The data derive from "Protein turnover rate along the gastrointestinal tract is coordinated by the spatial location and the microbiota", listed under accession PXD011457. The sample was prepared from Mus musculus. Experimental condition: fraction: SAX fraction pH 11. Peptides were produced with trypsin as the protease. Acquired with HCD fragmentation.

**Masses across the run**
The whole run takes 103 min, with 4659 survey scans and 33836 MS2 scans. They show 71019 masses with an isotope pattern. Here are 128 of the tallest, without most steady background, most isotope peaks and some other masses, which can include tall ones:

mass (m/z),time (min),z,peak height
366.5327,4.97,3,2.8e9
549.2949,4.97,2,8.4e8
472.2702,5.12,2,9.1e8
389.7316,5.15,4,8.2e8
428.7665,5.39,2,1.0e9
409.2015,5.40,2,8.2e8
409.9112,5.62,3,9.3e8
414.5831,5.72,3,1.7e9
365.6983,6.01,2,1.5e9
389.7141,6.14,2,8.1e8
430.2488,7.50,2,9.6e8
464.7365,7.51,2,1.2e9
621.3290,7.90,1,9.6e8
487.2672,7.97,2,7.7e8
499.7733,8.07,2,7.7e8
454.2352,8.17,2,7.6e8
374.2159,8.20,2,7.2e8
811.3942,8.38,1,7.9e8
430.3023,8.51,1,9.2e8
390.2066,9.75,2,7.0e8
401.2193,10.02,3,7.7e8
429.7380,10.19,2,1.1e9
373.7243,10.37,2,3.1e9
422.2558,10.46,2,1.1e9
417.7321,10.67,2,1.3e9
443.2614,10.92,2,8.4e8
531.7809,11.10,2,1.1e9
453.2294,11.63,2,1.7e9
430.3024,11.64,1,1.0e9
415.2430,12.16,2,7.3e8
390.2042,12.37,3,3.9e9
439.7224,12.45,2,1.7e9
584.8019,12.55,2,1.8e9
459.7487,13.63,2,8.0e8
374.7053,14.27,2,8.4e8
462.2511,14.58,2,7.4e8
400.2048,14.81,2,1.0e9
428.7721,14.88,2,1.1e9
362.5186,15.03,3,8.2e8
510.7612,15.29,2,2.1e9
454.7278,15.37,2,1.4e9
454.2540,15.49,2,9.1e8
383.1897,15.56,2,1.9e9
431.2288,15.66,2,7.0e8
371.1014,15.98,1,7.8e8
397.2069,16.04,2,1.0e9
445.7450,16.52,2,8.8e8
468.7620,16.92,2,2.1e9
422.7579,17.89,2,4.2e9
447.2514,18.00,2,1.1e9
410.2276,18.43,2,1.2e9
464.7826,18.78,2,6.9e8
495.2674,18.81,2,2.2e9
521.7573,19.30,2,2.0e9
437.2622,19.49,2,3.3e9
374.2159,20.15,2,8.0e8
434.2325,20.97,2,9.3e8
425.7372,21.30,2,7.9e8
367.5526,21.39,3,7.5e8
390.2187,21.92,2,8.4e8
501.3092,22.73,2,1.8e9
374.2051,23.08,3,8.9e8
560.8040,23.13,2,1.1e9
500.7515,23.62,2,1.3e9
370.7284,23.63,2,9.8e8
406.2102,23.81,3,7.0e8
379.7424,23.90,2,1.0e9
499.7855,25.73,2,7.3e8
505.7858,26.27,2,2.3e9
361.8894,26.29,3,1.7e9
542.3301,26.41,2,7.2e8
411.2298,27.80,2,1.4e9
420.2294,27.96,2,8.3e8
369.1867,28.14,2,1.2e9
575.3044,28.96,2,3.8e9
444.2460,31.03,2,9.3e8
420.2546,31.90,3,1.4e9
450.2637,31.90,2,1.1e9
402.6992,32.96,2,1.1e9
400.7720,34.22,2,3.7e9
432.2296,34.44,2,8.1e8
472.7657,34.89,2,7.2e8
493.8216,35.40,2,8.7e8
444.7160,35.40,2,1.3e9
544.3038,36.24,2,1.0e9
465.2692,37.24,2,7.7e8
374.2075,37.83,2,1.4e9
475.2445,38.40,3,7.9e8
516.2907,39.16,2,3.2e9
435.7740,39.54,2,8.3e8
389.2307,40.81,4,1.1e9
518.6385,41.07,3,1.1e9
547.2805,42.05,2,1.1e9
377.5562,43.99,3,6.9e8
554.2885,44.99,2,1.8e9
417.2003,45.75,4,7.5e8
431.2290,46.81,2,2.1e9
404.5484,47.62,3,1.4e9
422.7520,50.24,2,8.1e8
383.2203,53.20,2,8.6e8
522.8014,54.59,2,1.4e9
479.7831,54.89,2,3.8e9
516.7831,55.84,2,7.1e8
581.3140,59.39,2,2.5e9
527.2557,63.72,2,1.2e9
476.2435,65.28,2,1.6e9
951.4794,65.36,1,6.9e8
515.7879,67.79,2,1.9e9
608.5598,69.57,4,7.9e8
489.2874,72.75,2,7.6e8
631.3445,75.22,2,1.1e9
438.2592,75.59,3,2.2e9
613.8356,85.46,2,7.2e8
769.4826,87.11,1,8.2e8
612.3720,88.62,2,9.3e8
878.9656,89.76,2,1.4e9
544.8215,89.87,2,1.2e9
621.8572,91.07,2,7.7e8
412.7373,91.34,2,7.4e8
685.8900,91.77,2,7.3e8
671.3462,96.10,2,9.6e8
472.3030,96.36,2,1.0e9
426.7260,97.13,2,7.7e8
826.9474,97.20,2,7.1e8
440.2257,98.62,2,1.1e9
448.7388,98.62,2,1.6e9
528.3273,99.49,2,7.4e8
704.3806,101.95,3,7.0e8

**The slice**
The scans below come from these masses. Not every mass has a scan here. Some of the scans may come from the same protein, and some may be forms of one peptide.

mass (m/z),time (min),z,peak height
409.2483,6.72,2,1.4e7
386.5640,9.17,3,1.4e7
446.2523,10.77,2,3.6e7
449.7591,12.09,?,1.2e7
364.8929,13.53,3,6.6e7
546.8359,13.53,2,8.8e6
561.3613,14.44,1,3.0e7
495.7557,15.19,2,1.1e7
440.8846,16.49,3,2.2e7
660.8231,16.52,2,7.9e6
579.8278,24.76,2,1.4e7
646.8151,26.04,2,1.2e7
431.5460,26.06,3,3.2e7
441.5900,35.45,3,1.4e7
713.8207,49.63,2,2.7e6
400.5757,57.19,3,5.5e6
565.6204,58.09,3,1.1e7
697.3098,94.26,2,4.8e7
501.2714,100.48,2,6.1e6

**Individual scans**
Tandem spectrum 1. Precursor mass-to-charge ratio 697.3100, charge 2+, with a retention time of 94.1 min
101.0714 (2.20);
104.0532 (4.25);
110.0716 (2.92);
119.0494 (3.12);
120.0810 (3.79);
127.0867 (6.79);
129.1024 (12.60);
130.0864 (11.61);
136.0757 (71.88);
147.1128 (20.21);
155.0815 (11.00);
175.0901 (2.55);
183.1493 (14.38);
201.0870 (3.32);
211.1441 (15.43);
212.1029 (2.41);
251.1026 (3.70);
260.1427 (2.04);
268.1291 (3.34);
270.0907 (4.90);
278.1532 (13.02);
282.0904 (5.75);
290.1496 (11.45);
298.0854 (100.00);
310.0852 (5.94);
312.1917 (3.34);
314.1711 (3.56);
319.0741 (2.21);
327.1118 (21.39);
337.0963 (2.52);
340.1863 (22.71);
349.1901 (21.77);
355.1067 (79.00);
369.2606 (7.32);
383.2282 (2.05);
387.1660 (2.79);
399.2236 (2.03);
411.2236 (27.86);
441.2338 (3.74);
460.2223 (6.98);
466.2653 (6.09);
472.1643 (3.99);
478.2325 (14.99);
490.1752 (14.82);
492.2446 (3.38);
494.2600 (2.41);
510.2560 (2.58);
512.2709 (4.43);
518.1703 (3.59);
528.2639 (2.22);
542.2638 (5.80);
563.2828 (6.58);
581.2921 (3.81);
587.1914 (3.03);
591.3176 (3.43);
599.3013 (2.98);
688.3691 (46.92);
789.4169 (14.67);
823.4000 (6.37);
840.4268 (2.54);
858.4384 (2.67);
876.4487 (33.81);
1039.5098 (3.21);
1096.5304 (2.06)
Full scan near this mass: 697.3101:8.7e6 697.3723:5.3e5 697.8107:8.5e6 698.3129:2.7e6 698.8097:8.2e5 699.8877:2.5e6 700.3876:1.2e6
Best candidate: C(pyrocam)GPGYSTPLEAMK, 0.70
Protein: Methanethiol oxidase (Selenbp1, P17563), if the peptide is right
Annotation:
immonium M: 104.0532
GP-CO internal: 127.0867
y1-H2O: 129.1024
y1-NH3: 130.0864
immonium Y: 136.0757
y1: 147.1128
GP internal: 155.0815
PL-CO internal: 183.1493
EA internal: 201.0870
PL internal: 211.1441
GPG internal: 212.1029
YS internal: 251.1026
y2-H2O: 260.1427
a3: 270.0907
y2: 278.1532
b3: 298.0854
TPL internal: 312.1917
LEA internal: 314.1711
a4: 327.1118
b4-H2O: 337.0963
PLE internal: 340.1863
y3: 349.1901
b4: 355.1067
STPL internal: 399.2236
PLEA internal: 411.2236
TPLE internal: 441.2338
y4-H2O: 460.2223
y4: 478.2325
a5: 490.1752
b5: 518.1703
PLEAM internal: 542.2638
b6-H2O: 587.1914
y5: 591.3176
y6: 688.3691
y7: 789.4169
y8-H2O: 858.4384
y8: 876.4487
y9: 1039.5098
y10: 1096.5304

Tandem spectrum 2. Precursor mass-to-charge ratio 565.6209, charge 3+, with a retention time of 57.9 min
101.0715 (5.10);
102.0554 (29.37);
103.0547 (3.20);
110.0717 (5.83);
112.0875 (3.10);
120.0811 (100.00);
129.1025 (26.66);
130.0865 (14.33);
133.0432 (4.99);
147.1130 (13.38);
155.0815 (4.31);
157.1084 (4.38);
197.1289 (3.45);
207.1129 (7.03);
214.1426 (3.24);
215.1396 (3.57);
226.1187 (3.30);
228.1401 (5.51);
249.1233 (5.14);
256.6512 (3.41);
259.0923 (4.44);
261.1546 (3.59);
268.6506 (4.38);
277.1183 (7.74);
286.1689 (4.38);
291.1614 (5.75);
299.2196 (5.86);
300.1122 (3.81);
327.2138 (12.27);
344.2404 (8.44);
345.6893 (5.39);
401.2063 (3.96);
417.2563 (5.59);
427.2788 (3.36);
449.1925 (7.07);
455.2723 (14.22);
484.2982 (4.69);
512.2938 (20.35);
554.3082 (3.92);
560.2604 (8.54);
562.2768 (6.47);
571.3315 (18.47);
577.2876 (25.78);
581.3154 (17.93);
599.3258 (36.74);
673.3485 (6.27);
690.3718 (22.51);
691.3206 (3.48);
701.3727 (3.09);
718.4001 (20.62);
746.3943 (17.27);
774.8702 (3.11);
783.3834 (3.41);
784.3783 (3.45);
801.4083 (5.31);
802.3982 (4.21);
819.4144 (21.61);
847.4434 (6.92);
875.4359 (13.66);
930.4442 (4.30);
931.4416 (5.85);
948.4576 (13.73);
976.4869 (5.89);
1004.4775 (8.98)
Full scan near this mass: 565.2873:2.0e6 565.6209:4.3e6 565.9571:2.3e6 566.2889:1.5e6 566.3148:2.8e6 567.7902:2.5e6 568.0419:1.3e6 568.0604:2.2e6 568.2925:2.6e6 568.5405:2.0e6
Best candidate: RGLQGSFEELC(cam)RNK at M+1, 0.99
Protein: Long-chain-fatty-acid--CoA ligase 1 (Acsl1, P41216)
Annotation:
immonium Q: 101.0715
immonium E: 102.0554
immonium R-NH3: 112.0875
immonium F: 120.0811
y1-H2O: 129.1025
y1-NH3: 130.0865
immonium C(cam): 133.0432
y1: 147.1130
b4^2: 228.1401
FE-CO internal: 249.1233
b5^2: 256.6512
EE internal: 259.0923
y2: 261.1546
FE internal: 277.1183
b6-H2O^2: 291.1614
a3: 299.2196
b3: 327.2138
y5^2: 345.6893
y6-H2O^2: 401.2063
y3: 417.2563
a4: 427.2788
b4: 455.2723
a5: 484.2982
b5: 512.2938
y4-NH3: 560.2604
a6: 571.3315
y4: 577.2876
b6-H2O: 581.3154
b6: 599.3258
y5-NH3: 673.3485
y5: 690.3718
a7: 718.4001
b7: 746.3943
y6-H2O: 801.4083
y6: 819.4144
a8: 847.4434
b8: 875.4359
y7-H2O: 930.4442
y7-H2O+i: 931.4416
y7: 948.4576
a9: 976.4869
b9: 1004.4775

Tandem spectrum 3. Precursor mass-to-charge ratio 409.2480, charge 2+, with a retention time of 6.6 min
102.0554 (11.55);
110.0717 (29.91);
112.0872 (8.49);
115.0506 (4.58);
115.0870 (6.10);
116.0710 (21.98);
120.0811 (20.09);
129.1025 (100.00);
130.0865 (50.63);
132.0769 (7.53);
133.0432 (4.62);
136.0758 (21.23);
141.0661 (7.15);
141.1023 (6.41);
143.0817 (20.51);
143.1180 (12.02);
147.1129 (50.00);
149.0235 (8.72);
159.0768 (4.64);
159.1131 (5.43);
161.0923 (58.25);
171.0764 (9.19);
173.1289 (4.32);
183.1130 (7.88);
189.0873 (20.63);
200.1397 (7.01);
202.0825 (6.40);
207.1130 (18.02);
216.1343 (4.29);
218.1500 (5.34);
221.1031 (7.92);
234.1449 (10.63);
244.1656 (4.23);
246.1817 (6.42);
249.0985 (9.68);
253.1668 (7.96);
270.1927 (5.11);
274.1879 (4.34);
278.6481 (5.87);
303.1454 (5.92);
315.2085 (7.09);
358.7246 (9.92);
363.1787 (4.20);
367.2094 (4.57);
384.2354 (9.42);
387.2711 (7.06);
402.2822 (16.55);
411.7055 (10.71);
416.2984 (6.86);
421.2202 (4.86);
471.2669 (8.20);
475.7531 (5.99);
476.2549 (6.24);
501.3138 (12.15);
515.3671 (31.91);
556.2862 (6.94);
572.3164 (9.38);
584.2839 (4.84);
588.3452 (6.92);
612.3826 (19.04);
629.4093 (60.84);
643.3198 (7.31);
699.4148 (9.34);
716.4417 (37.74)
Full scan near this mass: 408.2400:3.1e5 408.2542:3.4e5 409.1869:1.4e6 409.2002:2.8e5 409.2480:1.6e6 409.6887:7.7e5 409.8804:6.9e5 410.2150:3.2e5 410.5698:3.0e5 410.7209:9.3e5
Best candidate: TSNLRVK, 0.99
Protein: Structural maintenance of chromosomes protein 1A (Smc1a, Q9CU62)
Annotation:
immonium R-NH3: 112.0872
y1-H2O: 129.1025
y1-NH3: 130.0865
y1: 147.1129
a2: 161.0923
b2-H2O: 171.0764
b2: 189.0873
SN internal: 202.0825
y2: 246.1817
LR internal: 270.1927
y5^2: 315.2085
y6^2: 358.7246
NLR internal: 384.2354
y3: 402.2822
SNLR internal: 471.2669
y4: 515.3671
b5: 572.3164
y5-NH3: 612.3826
y5: 629.4093
y6-NH3: 699.4148
y6: 716.4417

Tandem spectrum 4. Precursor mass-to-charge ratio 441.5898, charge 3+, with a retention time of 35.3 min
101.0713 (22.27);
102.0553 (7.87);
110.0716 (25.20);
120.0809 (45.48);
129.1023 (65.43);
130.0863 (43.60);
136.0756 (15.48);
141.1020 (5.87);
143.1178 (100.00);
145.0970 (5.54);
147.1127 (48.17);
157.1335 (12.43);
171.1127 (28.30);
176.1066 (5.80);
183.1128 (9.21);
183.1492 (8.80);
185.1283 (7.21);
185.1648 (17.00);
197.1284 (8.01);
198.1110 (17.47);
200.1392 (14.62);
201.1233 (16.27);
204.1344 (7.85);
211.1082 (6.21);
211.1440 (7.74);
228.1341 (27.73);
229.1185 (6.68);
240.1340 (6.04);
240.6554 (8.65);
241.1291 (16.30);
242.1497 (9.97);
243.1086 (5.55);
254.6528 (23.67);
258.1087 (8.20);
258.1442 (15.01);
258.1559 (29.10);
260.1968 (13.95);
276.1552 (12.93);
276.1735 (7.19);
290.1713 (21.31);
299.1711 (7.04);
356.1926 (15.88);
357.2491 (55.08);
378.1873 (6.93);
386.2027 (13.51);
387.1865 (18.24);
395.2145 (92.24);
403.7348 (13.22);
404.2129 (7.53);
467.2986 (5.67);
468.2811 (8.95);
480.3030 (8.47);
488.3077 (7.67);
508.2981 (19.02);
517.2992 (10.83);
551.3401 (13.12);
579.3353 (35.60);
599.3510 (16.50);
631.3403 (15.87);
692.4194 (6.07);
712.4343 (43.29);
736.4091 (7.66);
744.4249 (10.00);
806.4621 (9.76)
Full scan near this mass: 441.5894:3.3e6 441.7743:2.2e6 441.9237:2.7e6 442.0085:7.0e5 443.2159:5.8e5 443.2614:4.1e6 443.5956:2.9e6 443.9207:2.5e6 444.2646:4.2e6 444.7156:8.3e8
Best candidate: TRHLALNLQEK, 0.99
Protein: Structural maintenance of chromosomes protein 1A (Smc1a, Q9CU62)
Annotation:
immonium Q: 101.0713
immonium E: 102.0553
immonium H: 110.0716
y1-H2O: 129.1023
y1-NH3: 130.0863
y1: 147.1127
LA-CO internal: 157.1335
LA internal: 185.1283
b3^2: 198.1110
LN-CO internal: 200.1392
LN internal: 228.1341
b2-NH3: 241.1291
LQ internal: 242.1497
b4^2: 254.6528
QE internal: 258.1087
y2-H2O: 258.1442
b2: 258.1559
y2: 276.1552
b5^2: 290.1713
ALN internal: 299.1711
NLQ internal: 356.1926
b3-NH3: 378.1873
y3-H2O: 386.2027
y3-NH3: 387.1865
b3: 395.2145
b7^2: 403.7348
y3: 404.2129
a4: 480.3030
b4: 508.2981
y4: 517.2992
a5: 551.3401
b5: 579.3353
y5: 631.3403
b6: 692.4194
y6: 744.4249
b7: 806.4621

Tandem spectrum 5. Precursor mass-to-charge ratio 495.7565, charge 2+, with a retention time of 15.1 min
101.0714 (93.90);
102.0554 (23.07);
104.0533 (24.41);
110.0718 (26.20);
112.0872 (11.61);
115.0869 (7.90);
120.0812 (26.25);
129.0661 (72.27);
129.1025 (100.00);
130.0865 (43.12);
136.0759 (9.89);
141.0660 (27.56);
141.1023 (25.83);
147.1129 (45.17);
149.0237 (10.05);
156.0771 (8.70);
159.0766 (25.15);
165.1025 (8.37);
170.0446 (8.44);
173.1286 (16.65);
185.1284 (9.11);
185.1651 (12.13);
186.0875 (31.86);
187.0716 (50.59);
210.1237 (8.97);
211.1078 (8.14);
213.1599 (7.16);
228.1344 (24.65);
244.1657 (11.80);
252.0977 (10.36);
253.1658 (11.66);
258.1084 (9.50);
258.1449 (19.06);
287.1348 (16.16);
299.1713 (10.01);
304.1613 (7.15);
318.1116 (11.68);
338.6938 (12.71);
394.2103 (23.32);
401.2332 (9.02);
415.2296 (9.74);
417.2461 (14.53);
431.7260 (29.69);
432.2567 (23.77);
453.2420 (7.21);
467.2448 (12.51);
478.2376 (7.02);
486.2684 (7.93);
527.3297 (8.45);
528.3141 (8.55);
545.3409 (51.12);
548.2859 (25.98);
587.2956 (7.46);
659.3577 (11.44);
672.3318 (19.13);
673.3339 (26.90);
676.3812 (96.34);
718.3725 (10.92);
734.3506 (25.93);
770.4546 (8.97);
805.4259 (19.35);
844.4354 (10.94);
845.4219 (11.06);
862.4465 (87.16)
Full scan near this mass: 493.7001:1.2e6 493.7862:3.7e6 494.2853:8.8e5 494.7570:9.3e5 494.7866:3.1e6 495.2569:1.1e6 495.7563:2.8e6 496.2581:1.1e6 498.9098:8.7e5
Best candidate: GAGEMLREK, 0.99
Protein: Serine/threonine-protein kinase PRP4 homolog (Prp4k, Q61136)
Annotation:
a2: 101.0714
immonium E: 102.0554
immonium M: 104.0533
immonium R-NH3: 112.0872
b2: 129.0661
y1-H2O: 129.1025
y1-NH3: 130.0865
y1: 147.1129
GE-CO internal: 159.0766
b3: 186.0875
GE internal: 187.0716
AGE internal: 258.1084
y2-H2O: 258.1449
GEM internal: 318.1116
y5^2: 338.6938
y6-H2O^2: 394.2103
MLR internal: 401.2332
y3-NH3: 415.2296
y7^2: 431.7260
y3: 432.2567
y8^2: 467.2448
y4-H2O: 527.3297
y4-NH3: 528.3141
y4: 545.3409
y5-NH3: 659.3577
y5: 676.3812
y6: 805.4259
y7-H2O: 844.4354
y7-NH3: 845.4219
y7: 862.4465

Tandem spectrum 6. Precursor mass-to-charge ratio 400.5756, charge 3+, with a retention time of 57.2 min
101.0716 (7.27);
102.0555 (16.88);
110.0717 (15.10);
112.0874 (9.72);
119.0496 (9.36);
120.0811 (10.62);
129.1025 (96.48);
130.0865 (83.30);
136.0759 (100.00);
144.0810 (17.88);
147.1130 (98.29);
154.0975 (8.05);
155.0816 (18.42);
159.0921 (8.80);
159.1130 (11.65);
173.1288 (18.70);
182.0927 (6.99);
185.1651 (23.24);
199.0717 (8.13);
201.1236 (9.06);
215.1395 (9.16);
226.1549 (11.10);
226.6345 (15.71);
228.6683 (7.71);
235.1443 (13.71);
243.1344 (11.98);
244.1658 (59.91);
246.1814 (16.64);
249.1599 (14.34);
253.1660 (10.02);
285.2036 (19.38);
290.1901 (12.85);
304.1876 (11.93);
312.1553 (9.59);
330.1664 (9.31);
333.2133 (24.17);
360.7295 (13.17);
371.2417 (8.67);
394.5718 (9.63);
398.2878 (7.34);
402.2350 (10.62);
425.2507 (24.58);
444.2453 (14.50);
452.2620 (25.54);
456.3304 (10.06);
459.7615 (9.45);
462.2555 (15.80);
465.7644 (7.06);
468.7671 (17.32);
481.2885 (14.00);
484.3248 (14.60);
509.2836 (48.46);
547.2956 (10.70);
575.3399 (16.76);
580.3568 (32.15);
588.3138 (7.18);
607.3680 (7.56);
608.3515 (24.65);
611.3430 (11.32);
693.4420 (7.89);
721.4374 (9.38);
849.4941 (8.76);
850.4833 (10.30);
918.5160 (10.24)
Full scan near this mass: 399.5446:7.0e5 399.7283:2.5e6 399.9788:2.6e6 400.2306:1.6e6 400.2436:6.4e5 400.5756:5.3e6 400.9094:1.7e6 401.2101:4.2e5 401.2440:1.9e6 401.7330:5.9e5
Best candidate: QALRGVLESVK, 0.99
Protein: Rho GTPase-activating protein 5 (Arhgap5, P97393)
Annotation:
a1: 101.0716
immonium E: 102.0555
immonium R-NH3: 112.0874
y1-H2O: 129.1025
y1-NH3: 130.0865
y1: 147.1130
b2-H2O: 182.0927
LE-CO internal: 215.1395
b4-NH3^2: 226.6345
LE internal: 243.1344
y2: 246.1814
b6-H2O^2: 304.1876
LES-H2O internal: 312.1553
LES internal: 330.1664
y3: 333.2133
b7-H2O^2: 360.7295
p-H2O^3: 394.5718
b8-H2O^2: 425.2507
y4-H2O: 444.2453
b4-NH3: 452.2620
y4: 462.2555
b9-H2O^2: 468.7671
b5-NH3: 509.2836
y5: 575.3399
b6-H2O: 607.3680
b6-NH3: 608.3515
b7-NH3: 721.4374
b8-H2O: 849.4941
b8-NH3: 850.4833

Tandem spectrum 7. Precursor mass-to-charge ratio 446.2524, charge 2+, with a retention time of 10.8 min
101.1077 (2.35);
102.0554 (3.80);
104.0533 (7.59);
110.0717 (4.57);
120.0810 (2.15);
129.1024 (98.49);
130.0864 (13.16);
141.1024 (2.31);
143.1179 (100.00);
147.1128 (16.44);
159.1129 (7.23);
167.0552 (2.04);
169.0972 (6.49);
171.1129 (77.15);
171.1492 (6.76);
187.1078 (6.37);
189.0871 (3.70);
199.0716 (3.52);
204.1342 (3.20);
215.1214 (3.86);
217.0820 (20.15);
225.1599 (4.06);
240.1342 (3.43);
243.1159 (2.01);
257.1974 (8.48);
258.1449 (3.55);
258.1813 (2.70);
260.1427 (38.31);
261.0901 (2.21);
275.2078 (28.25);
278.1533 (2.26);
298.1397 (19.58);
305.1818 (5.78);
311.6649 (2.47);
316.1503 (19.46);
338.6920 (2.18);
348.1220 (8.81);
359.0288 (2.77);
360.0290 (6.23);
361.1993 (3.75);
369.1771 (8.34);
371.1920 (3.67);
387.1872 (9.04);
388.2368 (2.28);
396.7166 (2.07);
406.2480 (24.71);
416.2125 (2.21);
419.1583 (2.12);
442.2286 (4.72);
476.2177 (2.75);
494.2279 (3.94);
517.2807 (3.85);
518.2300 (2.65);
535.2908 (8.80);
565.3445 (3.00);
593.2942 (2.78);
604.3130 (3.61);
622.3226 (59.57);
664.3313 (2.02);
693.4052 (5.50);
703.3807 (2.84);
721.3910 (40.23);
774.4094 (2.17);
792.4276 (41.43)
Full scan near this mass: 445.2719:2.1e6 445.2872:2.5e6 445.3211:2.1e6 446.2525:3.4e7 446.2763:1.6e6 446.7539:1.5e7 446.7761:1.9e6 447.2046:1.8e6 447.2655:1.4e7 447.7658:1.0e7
Best candidate: VAVSEMKK, 0.99
Protein: Cytoplasmic aconitate hydratase (Aco1, P28271)
Annotation:
immonium K: 101.1077
immonium E: 102.0554
immonium M: 104.0533
y1-H2O: 129.1024
y1-NH3: 130.0864
a2: 143.1179
y1: 147.1128
VS-CO internal: 159.1129
VS-H2O internal: 169.0972
b2: 171.1129
VS internal: 187.1078
SE-CO internal: 189.0871
SE-H2O internal: 199.0716
SE internal: 217.0820
AVS-H2O internal: 240.1342
y2-H2O: 257.1974
AVS internal: 258.1449
y2-NH3: 258.1813
MK internal: 260.1427
EM internal: 261.0901
y2: 275.2078
VSE-H2O internal: 298.1397
y5^2: 311.6649
VSE internal: 316.1503
SEM internal: 348.1220
y6^2: 361.1993
AVSE internal: 387.1872
y3-H2O: 388.2368
y7^2: 396.7166
y3: 406.2480
SEMK internal: 476.2177
y4-H2O: 517.2807
y4: 535.2908
y5-H2O: 604.3130
y5: 622.3226
y6-H2O: 703.3807
y6: 721.3910
y7: 792.4276

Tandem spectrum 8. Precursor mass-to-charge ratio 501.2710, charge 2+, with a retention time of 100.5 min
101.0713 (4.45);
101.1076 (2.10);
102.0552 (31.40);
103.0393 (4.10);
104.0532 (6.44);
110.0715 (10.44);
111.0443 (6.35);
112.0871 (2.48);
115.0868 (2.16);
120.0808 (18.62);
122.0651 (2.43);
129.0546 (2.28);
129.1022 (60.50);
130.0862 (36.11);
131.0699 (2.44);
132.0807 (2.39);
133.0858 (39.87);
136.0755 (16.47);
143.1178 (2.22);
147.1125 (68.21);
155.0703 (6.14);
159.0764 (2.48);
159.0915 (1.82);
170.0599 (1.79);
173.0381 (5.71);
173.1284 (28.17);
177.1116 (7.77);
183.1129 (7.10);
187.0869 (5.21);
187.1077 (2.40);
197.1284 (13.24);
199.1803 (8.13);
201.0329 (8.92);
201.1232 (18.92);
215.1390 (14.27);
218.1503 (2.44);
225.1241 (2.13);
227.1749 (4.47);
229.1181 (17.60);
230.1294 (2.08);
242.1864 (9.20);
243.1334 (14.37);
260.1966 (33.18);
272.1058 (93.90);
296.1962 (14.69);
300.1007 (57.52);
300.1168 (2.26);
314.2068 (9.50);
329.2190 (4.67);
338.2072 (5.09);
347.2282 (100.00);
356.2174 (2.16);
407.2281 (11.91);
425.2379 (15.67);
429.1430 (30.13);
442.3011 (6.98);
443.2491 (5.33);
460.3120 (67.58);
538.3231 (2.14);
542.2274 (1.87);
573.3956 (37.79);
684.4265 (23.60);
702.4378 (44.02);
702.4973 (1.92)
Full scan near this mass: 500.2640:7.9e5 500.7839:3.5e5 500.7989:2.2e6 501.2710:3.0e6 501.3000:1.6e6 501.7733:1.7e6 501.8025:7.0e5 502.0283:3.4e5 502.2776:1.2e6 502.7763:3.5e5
Best candidate: C(pyrocam)GVEIISLK, 0.75
Protein: Long-chain-fatty-acid--CoA ligase 1 (Acsl1, P41216), if the peptide is right
Annotation:
immonium K: 101.1076
immonium E: 102.0552
y1-H2O: 129.1022
y1-NH3: 130.0862
y1: 147.1125
a2: 173.0381
IS-CO internal: 173.1284
IS-H2O internal: 183.1129
II-CO internal: 199.1803
b2: 201.0329
IS internal: 201.1232
EI-CO internal: 215.1390
EI-H2O internal: 225.1241
II internal: 227.1749
VE internal: 229.1181
y2-H2O: 242.1864
EI internal: 243.1334
y2: 260.1966
a3: 272.1058
IIS-H2O internal: 296.1962
b3: 300.1007
IIS internal: 314.2068
y3-H2O: 329.2190
EII-H2O internal: 338.2072
y3: 347.2282
EII internal: 356.2174
b4: 429.1430
y4-H2O: 442.3011
EIIS internal: 443.2491
y4: 460.3120
b5: 542.2274
y5: 573.3956
y6-H2O: 684.4265
y6: 702.4378

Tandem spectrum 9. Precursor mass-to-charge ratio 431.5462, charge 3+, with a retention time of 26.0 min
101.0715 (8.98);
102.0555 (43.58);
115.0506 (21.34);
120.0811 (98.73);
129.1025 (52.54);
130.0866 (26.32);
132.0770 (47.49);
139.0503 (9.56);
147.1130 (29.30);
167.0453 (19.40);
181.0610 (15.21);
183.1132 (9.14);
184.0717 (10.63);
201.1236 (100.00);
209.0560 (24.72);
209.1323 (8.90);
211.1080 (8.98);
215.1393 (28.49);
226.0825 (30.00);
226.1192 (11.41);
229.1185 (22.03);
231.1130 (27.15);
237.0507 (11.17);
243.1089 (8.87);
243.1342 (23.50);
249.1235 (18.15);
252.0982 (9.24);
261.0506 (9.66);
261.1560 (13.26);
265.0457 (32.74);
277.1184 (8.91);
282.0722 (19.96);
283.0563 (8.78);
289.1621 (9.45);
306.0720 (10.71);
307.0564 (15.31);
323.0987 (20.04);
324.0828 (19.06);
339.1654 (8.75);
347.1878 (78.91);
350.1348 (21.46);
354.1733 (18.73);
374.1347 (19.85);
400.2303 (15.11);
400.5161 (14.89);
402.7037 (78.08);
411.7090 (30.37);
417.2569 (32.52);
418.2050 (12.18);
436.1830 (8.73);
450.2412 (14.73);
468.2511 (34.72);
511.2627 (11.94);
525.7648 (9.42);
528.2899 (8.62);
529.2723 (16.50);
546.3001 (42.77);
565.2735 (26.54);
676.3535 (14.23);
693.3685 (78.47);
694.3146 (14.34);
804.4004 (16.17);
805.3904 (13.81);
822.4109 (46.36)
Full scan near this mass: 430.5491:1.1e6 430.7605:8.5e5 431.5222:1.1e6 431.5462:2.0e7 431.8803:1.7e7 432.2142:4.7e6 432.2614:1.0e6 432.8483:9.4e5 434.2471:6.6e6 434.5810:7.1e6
Best candidate: NQDLEFERNK, 0.99
Protein: Cytoplasmic aconitate hydratase (Aco1, P28271)
Annotation:
immonium Q: 101.0715
immonium E: 102.0555
immonium F: 120.0811
y1-H2O: 129.1025
y1-NH3: 130.0866
y1: 147.1130
DL-CO internal: 201.1236
y3^2: 209.1323
LE-CO internal: 215.1393
b2-NH3: 226.0825
DL internal: 229.1185
b2: 243.1089
LE internal: 243.1342
EF-CO internal: 249.1235
y2: 261.1560
EF internal: 277.1184
y5^2: 347.1878
y3-NH3: 400.2303
y6-H2O^2: 402.7037
y6^2: 411.7090
y3: 417.2569
y7^2: 468.2511
y8^2: 525.7648
y4-H2O: 528.2899
y4-NH3: 529.2723
y4: 546.3001
y5: 693.3685
y6-H2O: 804.4004
y6-NH3: 805.3904
y6: 822.4109

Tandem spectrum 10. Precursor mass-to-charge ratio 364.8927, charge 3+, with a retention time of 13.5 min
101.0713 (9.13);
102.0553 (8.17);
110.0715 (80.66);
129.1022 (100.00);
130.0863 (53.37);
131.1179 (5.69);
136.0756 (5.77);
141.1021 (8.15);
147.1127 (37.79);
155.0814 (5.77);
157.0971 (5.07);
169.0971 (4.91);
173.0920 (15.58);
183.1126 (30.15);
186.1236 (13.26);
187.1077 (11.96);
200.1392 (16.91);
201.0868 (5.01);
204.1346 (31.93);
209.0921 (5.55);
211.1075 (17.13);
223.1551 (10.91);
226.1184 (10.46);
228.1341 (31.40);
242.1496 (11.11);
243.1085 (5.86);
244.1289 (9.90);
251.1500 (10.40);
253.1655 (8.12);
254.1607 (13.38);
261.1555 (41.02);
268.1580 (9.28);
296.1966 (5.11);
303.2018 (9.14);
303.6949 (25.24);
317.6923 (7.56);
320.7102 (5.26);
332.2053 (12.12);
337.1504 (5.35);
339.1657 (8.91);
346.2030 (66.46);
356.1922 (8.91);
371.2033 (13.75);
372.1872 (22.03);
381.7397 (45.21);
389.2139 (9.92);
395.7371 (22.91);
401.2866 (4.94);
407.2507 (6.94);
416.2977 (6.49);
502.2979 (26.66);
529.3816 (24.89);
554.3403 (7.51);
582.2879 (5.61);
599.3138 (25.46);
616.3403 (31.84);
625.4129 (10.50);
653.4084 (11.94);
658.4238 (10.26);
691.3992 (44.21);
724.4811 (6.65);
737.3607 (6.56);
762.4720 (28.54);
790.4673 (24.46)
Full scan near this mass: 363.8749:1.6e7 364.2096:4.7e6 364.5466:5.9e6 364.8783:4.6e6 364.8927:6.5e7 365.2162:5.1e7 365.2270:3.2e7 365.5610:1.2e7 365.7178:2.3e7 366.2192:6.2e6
Best candidate: HLRQVGVVGK, 0.99
Protein: Cytoplasmic aconitate hydratase (Aco1, P28271)
Annotation:
immonium Q: 101.0713
immonium H: 110.0715
y1-H2O: 129.1022
y1-NH3: 130.0863
y1: 147.1127
y2-H2O: 186.1236
y2-NH3: 187.1077
y2: 204.1346
a2: 223.1551
b2: 251.1500
b4^2: 268.1580
y3: 303.2018
b5^2: 317.6923
b6^2: 346.2030
b7^2: 395.7371
b3: 407.2507
b6: 691.3992
a7: 762.4720
b7: 790.4673

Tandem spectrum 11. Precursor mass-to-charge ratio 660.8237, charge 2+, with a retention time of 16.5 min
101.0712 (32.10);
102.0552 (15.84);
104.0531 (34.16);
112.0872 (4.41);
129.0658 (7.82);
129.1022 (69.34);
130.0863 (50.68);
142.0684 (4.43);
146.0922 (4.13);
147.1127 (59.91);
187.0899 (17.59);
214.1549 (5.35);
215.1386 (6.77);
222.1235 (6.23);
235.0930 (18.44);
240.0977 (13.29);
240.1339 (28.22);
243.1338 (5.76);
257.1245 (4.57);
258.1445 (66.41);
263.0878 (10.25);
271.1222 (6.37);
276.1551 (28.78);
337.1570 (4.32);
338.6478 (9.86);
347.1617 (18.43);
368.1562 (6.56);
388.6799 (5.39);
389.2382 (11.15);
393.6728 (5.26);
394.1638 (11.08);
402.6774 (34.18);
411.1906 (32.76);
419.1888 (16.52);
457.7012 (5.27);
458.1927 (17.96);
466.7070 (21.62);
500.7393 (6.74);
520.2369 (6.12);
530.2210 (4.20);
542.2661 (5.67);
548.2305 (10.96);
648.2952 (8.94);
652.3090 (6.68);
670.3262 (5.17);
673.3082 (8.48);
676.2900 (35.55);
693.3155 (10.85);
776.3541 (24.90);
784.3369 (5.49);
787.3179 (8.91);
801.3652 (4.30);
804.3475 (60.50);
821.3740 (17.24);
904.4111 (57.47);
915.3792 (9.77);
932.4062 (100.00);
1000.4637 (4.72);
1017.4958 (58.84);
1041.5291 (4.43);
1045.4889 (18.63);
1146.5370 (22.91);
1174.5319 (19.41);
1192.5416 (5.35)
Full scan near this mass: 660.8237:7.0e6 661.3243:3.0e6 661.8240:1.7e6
Best candidate: MMREQQQIEK, 0.99
Protein: Structural maintenance of chromosomes protein 1A (Smc1a, Q9CU62)
Annotation:
immonium Q: 101.0712
immonium E: 102.0552
immonium M: 104.0531
immonium R-NH3: 112.0872
y1-H2O: 129.1022
y1-NH3: 130.0863
y1: 147.1127
IE-CO internal: 215.1386
a2: 235.0930
IE internal: 243.1338
QQ internal: 257.1245
y2-H2O: 258.1445
b2: 263.0878
y2: 276.1551
b5^2: 338.6478
y3: 389.2382
b6-H2O^2: 393.6728
b6-NH3^2: 394.1638
b6^2: 402.6774
b3: 419.1888
b7-H2O^2: 457.7012
b7-NH3^2: 458.1927
b7^2: 466.7070
a4: 520.2369
b4-H2O: 530.2210
REQQ internal: 542.2661
b4: 548.2305
a5: 648.2952
p-NH3^2: 652.3090
b5: 676.2900
a6: 776.3541
b6-NH3: 787.3179
b6: 804.3475
a7: 904.4111
b7-NH3: 915.3792
b7: 932.4062
a8: 1017.4958
y8-NH3: 1041.5291
b8: 1045.4889
a9: 1146.5370
b9: 1174.5319

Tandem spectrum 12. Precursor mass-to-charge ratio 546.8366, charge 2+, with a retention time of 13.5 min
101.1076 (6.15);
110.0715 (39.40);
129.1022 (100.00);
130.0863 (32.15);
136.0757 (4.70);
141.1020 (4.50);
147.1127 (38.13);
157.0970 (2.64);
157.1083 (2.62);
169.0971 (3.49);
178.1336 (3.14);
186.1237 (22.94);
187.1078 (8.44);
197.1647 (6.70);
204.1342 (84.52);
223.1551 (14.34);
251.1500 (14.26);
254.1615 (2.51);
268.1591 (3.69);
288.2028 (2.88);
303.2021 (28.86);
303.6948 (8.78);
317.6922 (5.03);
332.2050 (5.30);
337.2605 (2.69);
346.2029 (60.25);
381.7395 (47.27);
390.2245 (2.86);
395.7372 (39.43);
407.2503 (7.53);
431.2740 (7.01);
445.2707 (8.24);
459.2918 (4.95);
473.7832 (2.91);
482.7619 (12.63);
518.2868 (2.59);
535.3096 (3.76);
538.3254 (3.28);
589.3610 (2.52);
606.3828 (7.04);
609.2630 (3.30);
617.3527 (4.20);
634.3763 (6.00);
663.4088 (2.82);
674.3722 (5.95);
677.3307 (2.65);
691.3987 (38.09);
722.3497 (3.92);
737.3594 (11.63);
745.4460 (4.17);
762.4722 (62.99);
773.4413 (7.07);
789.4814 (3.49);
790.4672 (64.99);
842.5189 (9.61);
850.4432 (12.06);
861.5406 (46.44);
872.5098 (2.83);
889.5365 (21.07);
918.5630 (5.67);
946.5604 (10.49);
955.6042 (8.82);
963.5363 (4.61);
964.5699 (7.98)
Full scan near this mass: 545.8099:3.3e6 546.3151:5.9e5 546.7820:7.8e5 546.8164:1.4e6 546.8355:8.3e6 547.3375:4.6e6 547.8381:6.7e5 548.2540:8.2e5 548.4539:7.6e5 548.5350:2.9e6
The same neutral mass as scan 10, in a different charge state and at about the same time. The peaks in common include that scan's b5^2, b6, b6^2, b7, b7^2, y1, y2 and y3.
Best candidate: HLRQVGVVGK, 0.99
Protein: Cytoplasmic aconitate hydratase (Aco1, P28271)
Annotation:
immonium K: 101.1076
immonium H: 110.0715
y1-H2O: 129.1022
y1-NH3: 130.0863
y1: 147.1127
VG internal: 157.0970
y2-H2O: 186.1237
y2-NH3: 187.1078
y2: 204.1342
a2: 223.1551
b2: 251.1500
y3: 303.2021
b5^2: 317.6922
b6^2: 346.2029
b3-NH3: 390.2245
b7^2: 395.7372
b3: 407.2503
b8^2: 445.2707
y5: 459.2918
b9^2: 473.7832
b4-NH3: 518.2868
b4: 535.3096
p-NH3^2: 538.3254
a5: 606.3828
b5-NH3: 617.3527
b5: 634.3763
a6: 663.4088
b6-NH3: 674.3722
b6: 691.3987
a7: 762.4722
b7-NH3: 773.4413
b7: 790.4672
y8: 842.5189
a8: 861.5406
b8-NH3: 872.5098
b8: 889.5365
a9: 918.5630
b9: 946.5604
y9: 955.6042

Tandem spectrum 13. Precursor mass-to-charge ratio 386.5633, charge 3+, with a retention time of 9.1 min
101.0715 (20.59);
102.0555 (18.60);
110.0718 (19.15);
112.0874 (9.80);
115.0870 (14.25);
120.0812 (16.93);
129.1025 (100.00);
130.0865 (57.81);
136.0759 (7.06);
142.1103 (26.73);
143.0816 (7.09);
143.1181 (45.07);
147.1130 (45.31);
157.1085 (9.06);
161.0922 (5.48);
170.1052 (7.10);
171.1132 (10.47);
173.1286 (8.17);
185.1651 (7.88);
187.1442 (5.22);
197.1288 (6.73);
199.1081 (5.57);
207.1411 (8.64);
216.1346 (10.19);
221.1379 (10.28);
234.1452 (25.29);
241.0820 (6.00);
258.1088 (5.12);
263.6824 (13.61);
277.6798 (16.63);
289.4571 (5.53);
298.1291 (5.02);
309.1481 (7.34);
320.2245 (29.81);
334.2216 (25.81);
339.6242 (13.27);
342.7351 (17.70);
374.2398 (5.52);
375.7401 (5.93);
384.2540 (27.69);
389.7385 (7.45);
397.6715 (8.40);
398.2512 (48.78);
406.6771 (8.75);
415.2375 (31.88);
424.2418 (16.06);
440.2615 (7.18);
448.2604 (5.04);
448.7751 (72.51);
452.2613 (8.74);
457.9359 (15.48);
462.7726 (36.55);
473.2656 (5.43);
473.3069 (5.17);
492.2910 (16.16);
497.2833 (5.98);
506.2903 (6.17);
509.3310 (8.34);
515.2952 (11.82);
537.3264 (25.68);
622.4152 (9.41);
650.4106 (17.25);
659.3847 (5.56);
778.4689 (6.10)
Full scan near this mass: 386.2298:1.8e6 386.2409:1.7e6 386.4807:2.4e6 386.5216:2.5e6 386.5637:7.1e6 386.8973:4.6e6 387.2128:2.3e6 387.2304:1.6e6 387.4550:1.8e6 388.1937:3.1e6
Best candidate: RRQLIQESK, 0.99
Protein: Protein Red (Ik, Q9Z1M8)
Annotation:
immonium Q: 101.0715
immonium E: 102.0555
immonium R-NH3: 112.0874
y1-H2O: 129.1025
y1-NH3: 130.0865
y1: 147.1130
b2^2: 157.1085
y2-H2O: 216.1346
b3^2: 221.1379
y2: 234.1452
b4^2: 277.6798
b5^2: 334.2216
b6-NH3^2: 389.7385
b6^2: 398.2512
b3-NH3: 424.2418
b7^2: 462.7726
y8-H2O^2: 492.2910
b8-H2O^2: 497.2833
b8^2: 506.2903
b4-NH3: 537.3264
b5-NH3: 650.4106
b6-NH3: 778.4689

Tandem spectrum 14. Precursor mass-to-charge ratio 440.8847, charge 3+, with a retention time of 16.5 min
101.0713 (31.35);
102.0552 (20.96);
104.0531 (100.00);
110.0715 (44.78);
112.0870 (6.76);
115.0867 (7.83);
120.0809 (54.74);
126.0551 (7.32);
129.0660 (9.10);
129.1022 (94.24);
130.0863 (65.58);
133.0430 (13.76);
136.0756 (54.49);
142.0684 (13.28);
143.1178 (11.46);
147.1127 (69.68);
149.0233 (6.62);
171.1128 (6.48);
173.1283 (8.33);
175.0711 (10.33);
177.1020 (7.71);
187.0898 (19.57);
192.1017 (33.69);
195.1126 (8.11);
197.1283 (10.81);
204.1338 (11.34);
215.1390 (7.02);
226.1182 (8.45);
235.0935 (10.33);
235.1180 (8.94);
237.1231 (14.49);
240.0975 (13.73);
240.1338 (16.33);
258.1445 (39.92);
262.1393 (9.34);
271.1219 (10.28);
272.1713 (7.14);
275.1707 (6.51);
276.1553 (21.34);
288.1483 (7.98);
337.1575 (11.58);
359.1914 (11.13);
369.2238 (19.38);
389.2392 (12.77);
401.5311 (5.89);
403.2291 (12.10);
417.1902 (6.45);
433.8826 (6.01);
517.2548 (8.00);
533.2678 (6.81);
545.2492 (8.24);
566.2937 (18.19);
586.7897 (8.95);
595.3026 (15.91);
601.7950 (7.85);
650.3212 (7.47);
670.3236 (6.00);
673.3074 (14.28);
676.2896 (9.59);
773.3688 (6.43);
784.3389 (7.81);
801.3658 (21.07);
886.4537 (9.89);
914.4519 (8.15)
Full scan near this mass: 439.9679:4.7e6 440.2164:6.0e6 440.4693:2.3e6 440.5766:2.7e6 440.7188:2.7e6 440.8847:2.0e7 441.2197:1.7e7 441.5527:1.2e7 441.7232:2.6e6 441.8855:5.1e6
The same neutral mass as scan 11, at another charge and at about the same time. Shared peaks include scan 11's b5, y1, y2 and y3.
Best candidate: MMREQQQIEK, 0.99
Protein: Structural maintenance of chromosomes protein 1A (Smc1a, Q9CU62)
Annotation:
immonium Q: 101.0713
immonium E: 102.0552
immonium M: 104.0531
immonium R-NH3: 112.0870
y1-H2O: 129.1022
y1-NH3: 130.0863
y1: 147.1127
a2: 235.0935
y2-H2O: 258.1445
y2: 276.1553
y3: 389.2392
MRE internal: 417.1902
MREQ internal: 545.2492
y9-NH3^2: 586.7897
y9^2: 595.3026
b5: 676.2896

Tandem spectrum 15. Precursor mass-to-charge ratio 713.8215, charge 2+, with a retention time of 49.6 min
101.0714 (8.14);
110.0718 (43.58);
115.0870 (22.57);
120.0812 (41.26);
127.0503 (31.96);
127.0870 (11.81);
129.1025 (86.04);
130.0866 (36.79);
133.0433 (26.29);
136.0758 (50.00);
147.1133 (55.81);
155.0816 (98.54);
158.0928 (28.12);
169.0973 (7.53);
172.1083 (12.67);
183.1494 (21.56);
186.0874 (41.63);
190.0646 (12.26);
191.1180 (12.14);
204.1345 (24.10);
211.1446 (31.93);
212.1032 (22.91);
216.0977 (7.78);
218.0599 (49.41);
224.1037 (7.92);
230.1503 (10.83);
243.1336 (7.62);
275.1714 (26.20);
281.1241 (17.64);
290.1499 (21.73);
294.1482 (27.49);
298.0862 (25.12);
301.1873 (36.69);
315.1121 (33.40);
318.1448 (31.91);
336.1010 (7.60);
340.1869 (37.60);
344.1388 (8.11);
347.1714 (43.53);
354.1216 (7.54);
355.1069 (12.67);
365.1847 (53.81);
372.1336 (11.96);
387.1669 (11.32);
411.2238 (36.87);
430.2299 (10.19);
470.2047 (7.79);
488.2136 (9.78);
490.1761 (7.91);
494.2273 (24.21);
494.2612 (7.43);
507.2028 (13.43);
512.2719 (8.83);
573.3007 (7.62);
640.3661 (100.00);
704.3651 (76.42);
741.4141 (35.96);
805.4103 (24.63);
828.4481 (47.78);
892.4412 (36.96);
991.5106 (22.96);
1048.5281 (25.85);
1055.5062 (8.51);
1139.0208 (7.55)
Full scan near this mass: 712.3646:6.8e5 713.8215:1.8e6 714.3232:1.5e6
Best candidate: C(cam)GPGYSTPLEAM(ox)K, 0.99
Protein: Methanethiol oxidase (Selenbp1, P17563)
Annotation:
y1-H2O: 129.1025
y1-NH3: 130.0866
a1: 133.0433
immonium Y: 136.0758
y1: 147.1133
a2: 190.0646
GPG internal: 212.1032
b2: 218.0599
y2-CH4SO: 230.1503
y2: 294.1482
y3-CH4SO: 301.1873
b3: 315.1121
PGY internal: 318.1448
PLE internal: 340.1869
a4: 344.1388
b4-H2O: 354.1216
y3: 365.1847
b4: 372.1336
PLEA internal: 411.2238
y4-CH4SO: 430.2299
y4: 494.2273
y6-CH4SO: 640.3661
y6: 704.3651
y7-CH4SO: 741.4141
y7: 805.4103
y8-CH4SO: 828.4481
y8: 892.4412
y9-CH4SO: 991.5106
y10-CH4SO: 1048.5281
y9: 1055.5062

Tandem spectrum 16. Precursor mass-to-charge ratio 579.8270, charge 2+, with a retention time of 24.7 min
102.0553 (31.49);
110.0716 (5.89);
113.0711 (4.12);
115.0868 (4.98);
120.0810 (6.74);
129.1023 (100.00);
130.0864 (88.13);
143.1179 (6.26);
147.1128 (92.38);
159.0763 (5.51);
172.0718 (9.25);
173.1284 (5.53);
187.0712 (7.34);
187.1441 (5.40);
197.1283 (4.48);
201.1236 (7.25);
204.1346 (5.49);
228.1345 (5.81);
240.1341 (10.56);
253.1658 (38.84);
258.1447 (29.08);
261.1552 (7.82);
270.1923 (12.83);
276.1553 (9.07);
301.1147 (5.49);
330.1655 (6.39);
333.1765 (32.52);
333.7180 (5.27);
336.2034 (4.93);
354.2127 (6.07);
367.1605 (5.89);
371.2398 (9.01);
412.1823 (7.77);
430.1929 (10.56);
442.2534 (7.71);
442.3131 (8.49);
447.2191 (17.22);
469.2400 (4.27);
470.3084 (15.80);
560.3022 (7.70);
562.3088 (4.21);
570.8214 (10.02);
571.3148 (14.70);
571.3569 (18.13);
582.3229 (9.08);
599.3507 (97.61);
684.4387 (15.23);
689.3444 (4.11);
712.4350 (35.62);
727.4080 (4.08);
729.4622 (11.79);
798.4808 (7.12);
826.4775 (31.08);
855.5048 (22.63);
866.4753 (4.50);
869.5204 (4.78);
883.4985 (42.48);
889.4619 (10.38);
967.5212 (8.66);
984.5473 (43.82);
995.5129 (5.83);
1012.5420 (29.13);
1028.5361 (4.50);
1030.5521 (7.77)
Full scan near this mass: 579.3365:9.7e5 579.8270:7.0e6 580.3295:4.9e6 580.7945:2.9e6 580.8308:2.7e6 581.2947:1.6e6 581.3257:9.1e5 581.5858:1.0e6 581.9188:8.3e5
Best candidate: IRTVEINGEK, 0.99
Protein: Ras-related protein Rab-35 (Rab35, Q6PHN9)
Annotation:
immonium E: 102.0553
y1-H2O: 129.1023
y1-NH3: 130.0864
y1: 147.1128
GE-CO internal: 159.0763
NG internal: 172.0718
TV-CO internal: 173.1284
GE internal: 187.0712
TV internal: 201.1236
IN internal: 228.1345
b2-NH3: 253.1658
y2-H2O: 258.1447
b2: 270.1923
y2: 276.1553
NGE internal: 301.1147
TVE internal: 330.1655
y3: 333.1765
b3-NH3: 354.2127
b3: 371.2398
y4-NH3: 430.1929
b8^2: 442.2534
a4: 442.3131
y4: 447.2191
b4: 470.3084
y5: 560.3022
p-H2O^2: 570.8214
p-NH3^2: 571.3148
a5: 571.3569
b5-NH3: 582.3229
b5: 599.3507
a6: 684.4387
y6: 689.3444
b6: 712.4350
a7: 798.4808
b7: 826.4775
a8: 855.5048
b8-NH3: 866.4753
b8: 883.4985
y8: 889.4619
a9: 984.5473
b9-NH3: 995.5129
b9: 1012.5420
y9-NH3: 1028.5361

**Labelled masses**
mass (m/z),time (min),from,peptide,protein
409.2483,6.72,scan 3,TSNLRVK,Smc1a
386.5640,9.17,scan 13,RRQLIQESK,Ik
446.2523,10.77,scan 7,VAVSEMKK,Aco1
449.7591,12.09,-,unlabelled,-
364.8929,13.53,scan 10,HLRQVGVVGK,Aco1
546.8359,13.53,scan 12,HLRQVGVVGK,Aco1
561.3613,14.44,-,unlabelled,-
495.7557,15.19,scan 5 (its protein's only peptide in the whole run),GAGEMLREK,Prp4k (rests on one peptide)
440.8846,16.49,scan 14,MMREQQQIEK,Smc1a
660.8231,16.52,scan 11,MMREQQQIEK,Smc1a
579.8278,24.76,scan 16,IRTVEINGEK,Rab35
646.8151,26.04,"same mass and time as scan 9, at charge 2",NQDLEFERNK,Aco1
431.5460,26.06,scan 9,NQDLEFERNK,Aco1
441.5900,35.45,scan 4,TRHLALNLQEK,Smc1a
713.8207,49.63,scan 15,C(cam)GPGYSTPLEAM(ox)K,Selenbp1
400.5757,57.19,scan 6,QALRGVLESVK,Arhgap5
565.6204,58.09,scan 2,RGLQGSFEELC(cam)RNK at M+1,Acsl1
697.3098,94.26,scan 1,C(pyrocam)GPGYSTPLEAMK (uncertain),"Selenbp1, if the peptide is right"
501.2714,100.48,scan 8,C(pyrocam)GVEIISLK (uncertain),"Acsl1, if the peptide is right"

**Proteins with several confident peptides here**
- Scans 3, 4, 11 and 14: 3 peptides of Structural maintenance of chromosomes protein 1A (Smc1a, Q9CU62). These scans cover residues 53-59, 273-282 and 724-734 of its 1233 residues.
- Scans 7, 9, 10 and 12: 3 peptides of Cytoplasmic aconitate hydratase (Aco1, P28271). These scans cover residues 142-151, 267-276 and 380-387 of its 889 residues.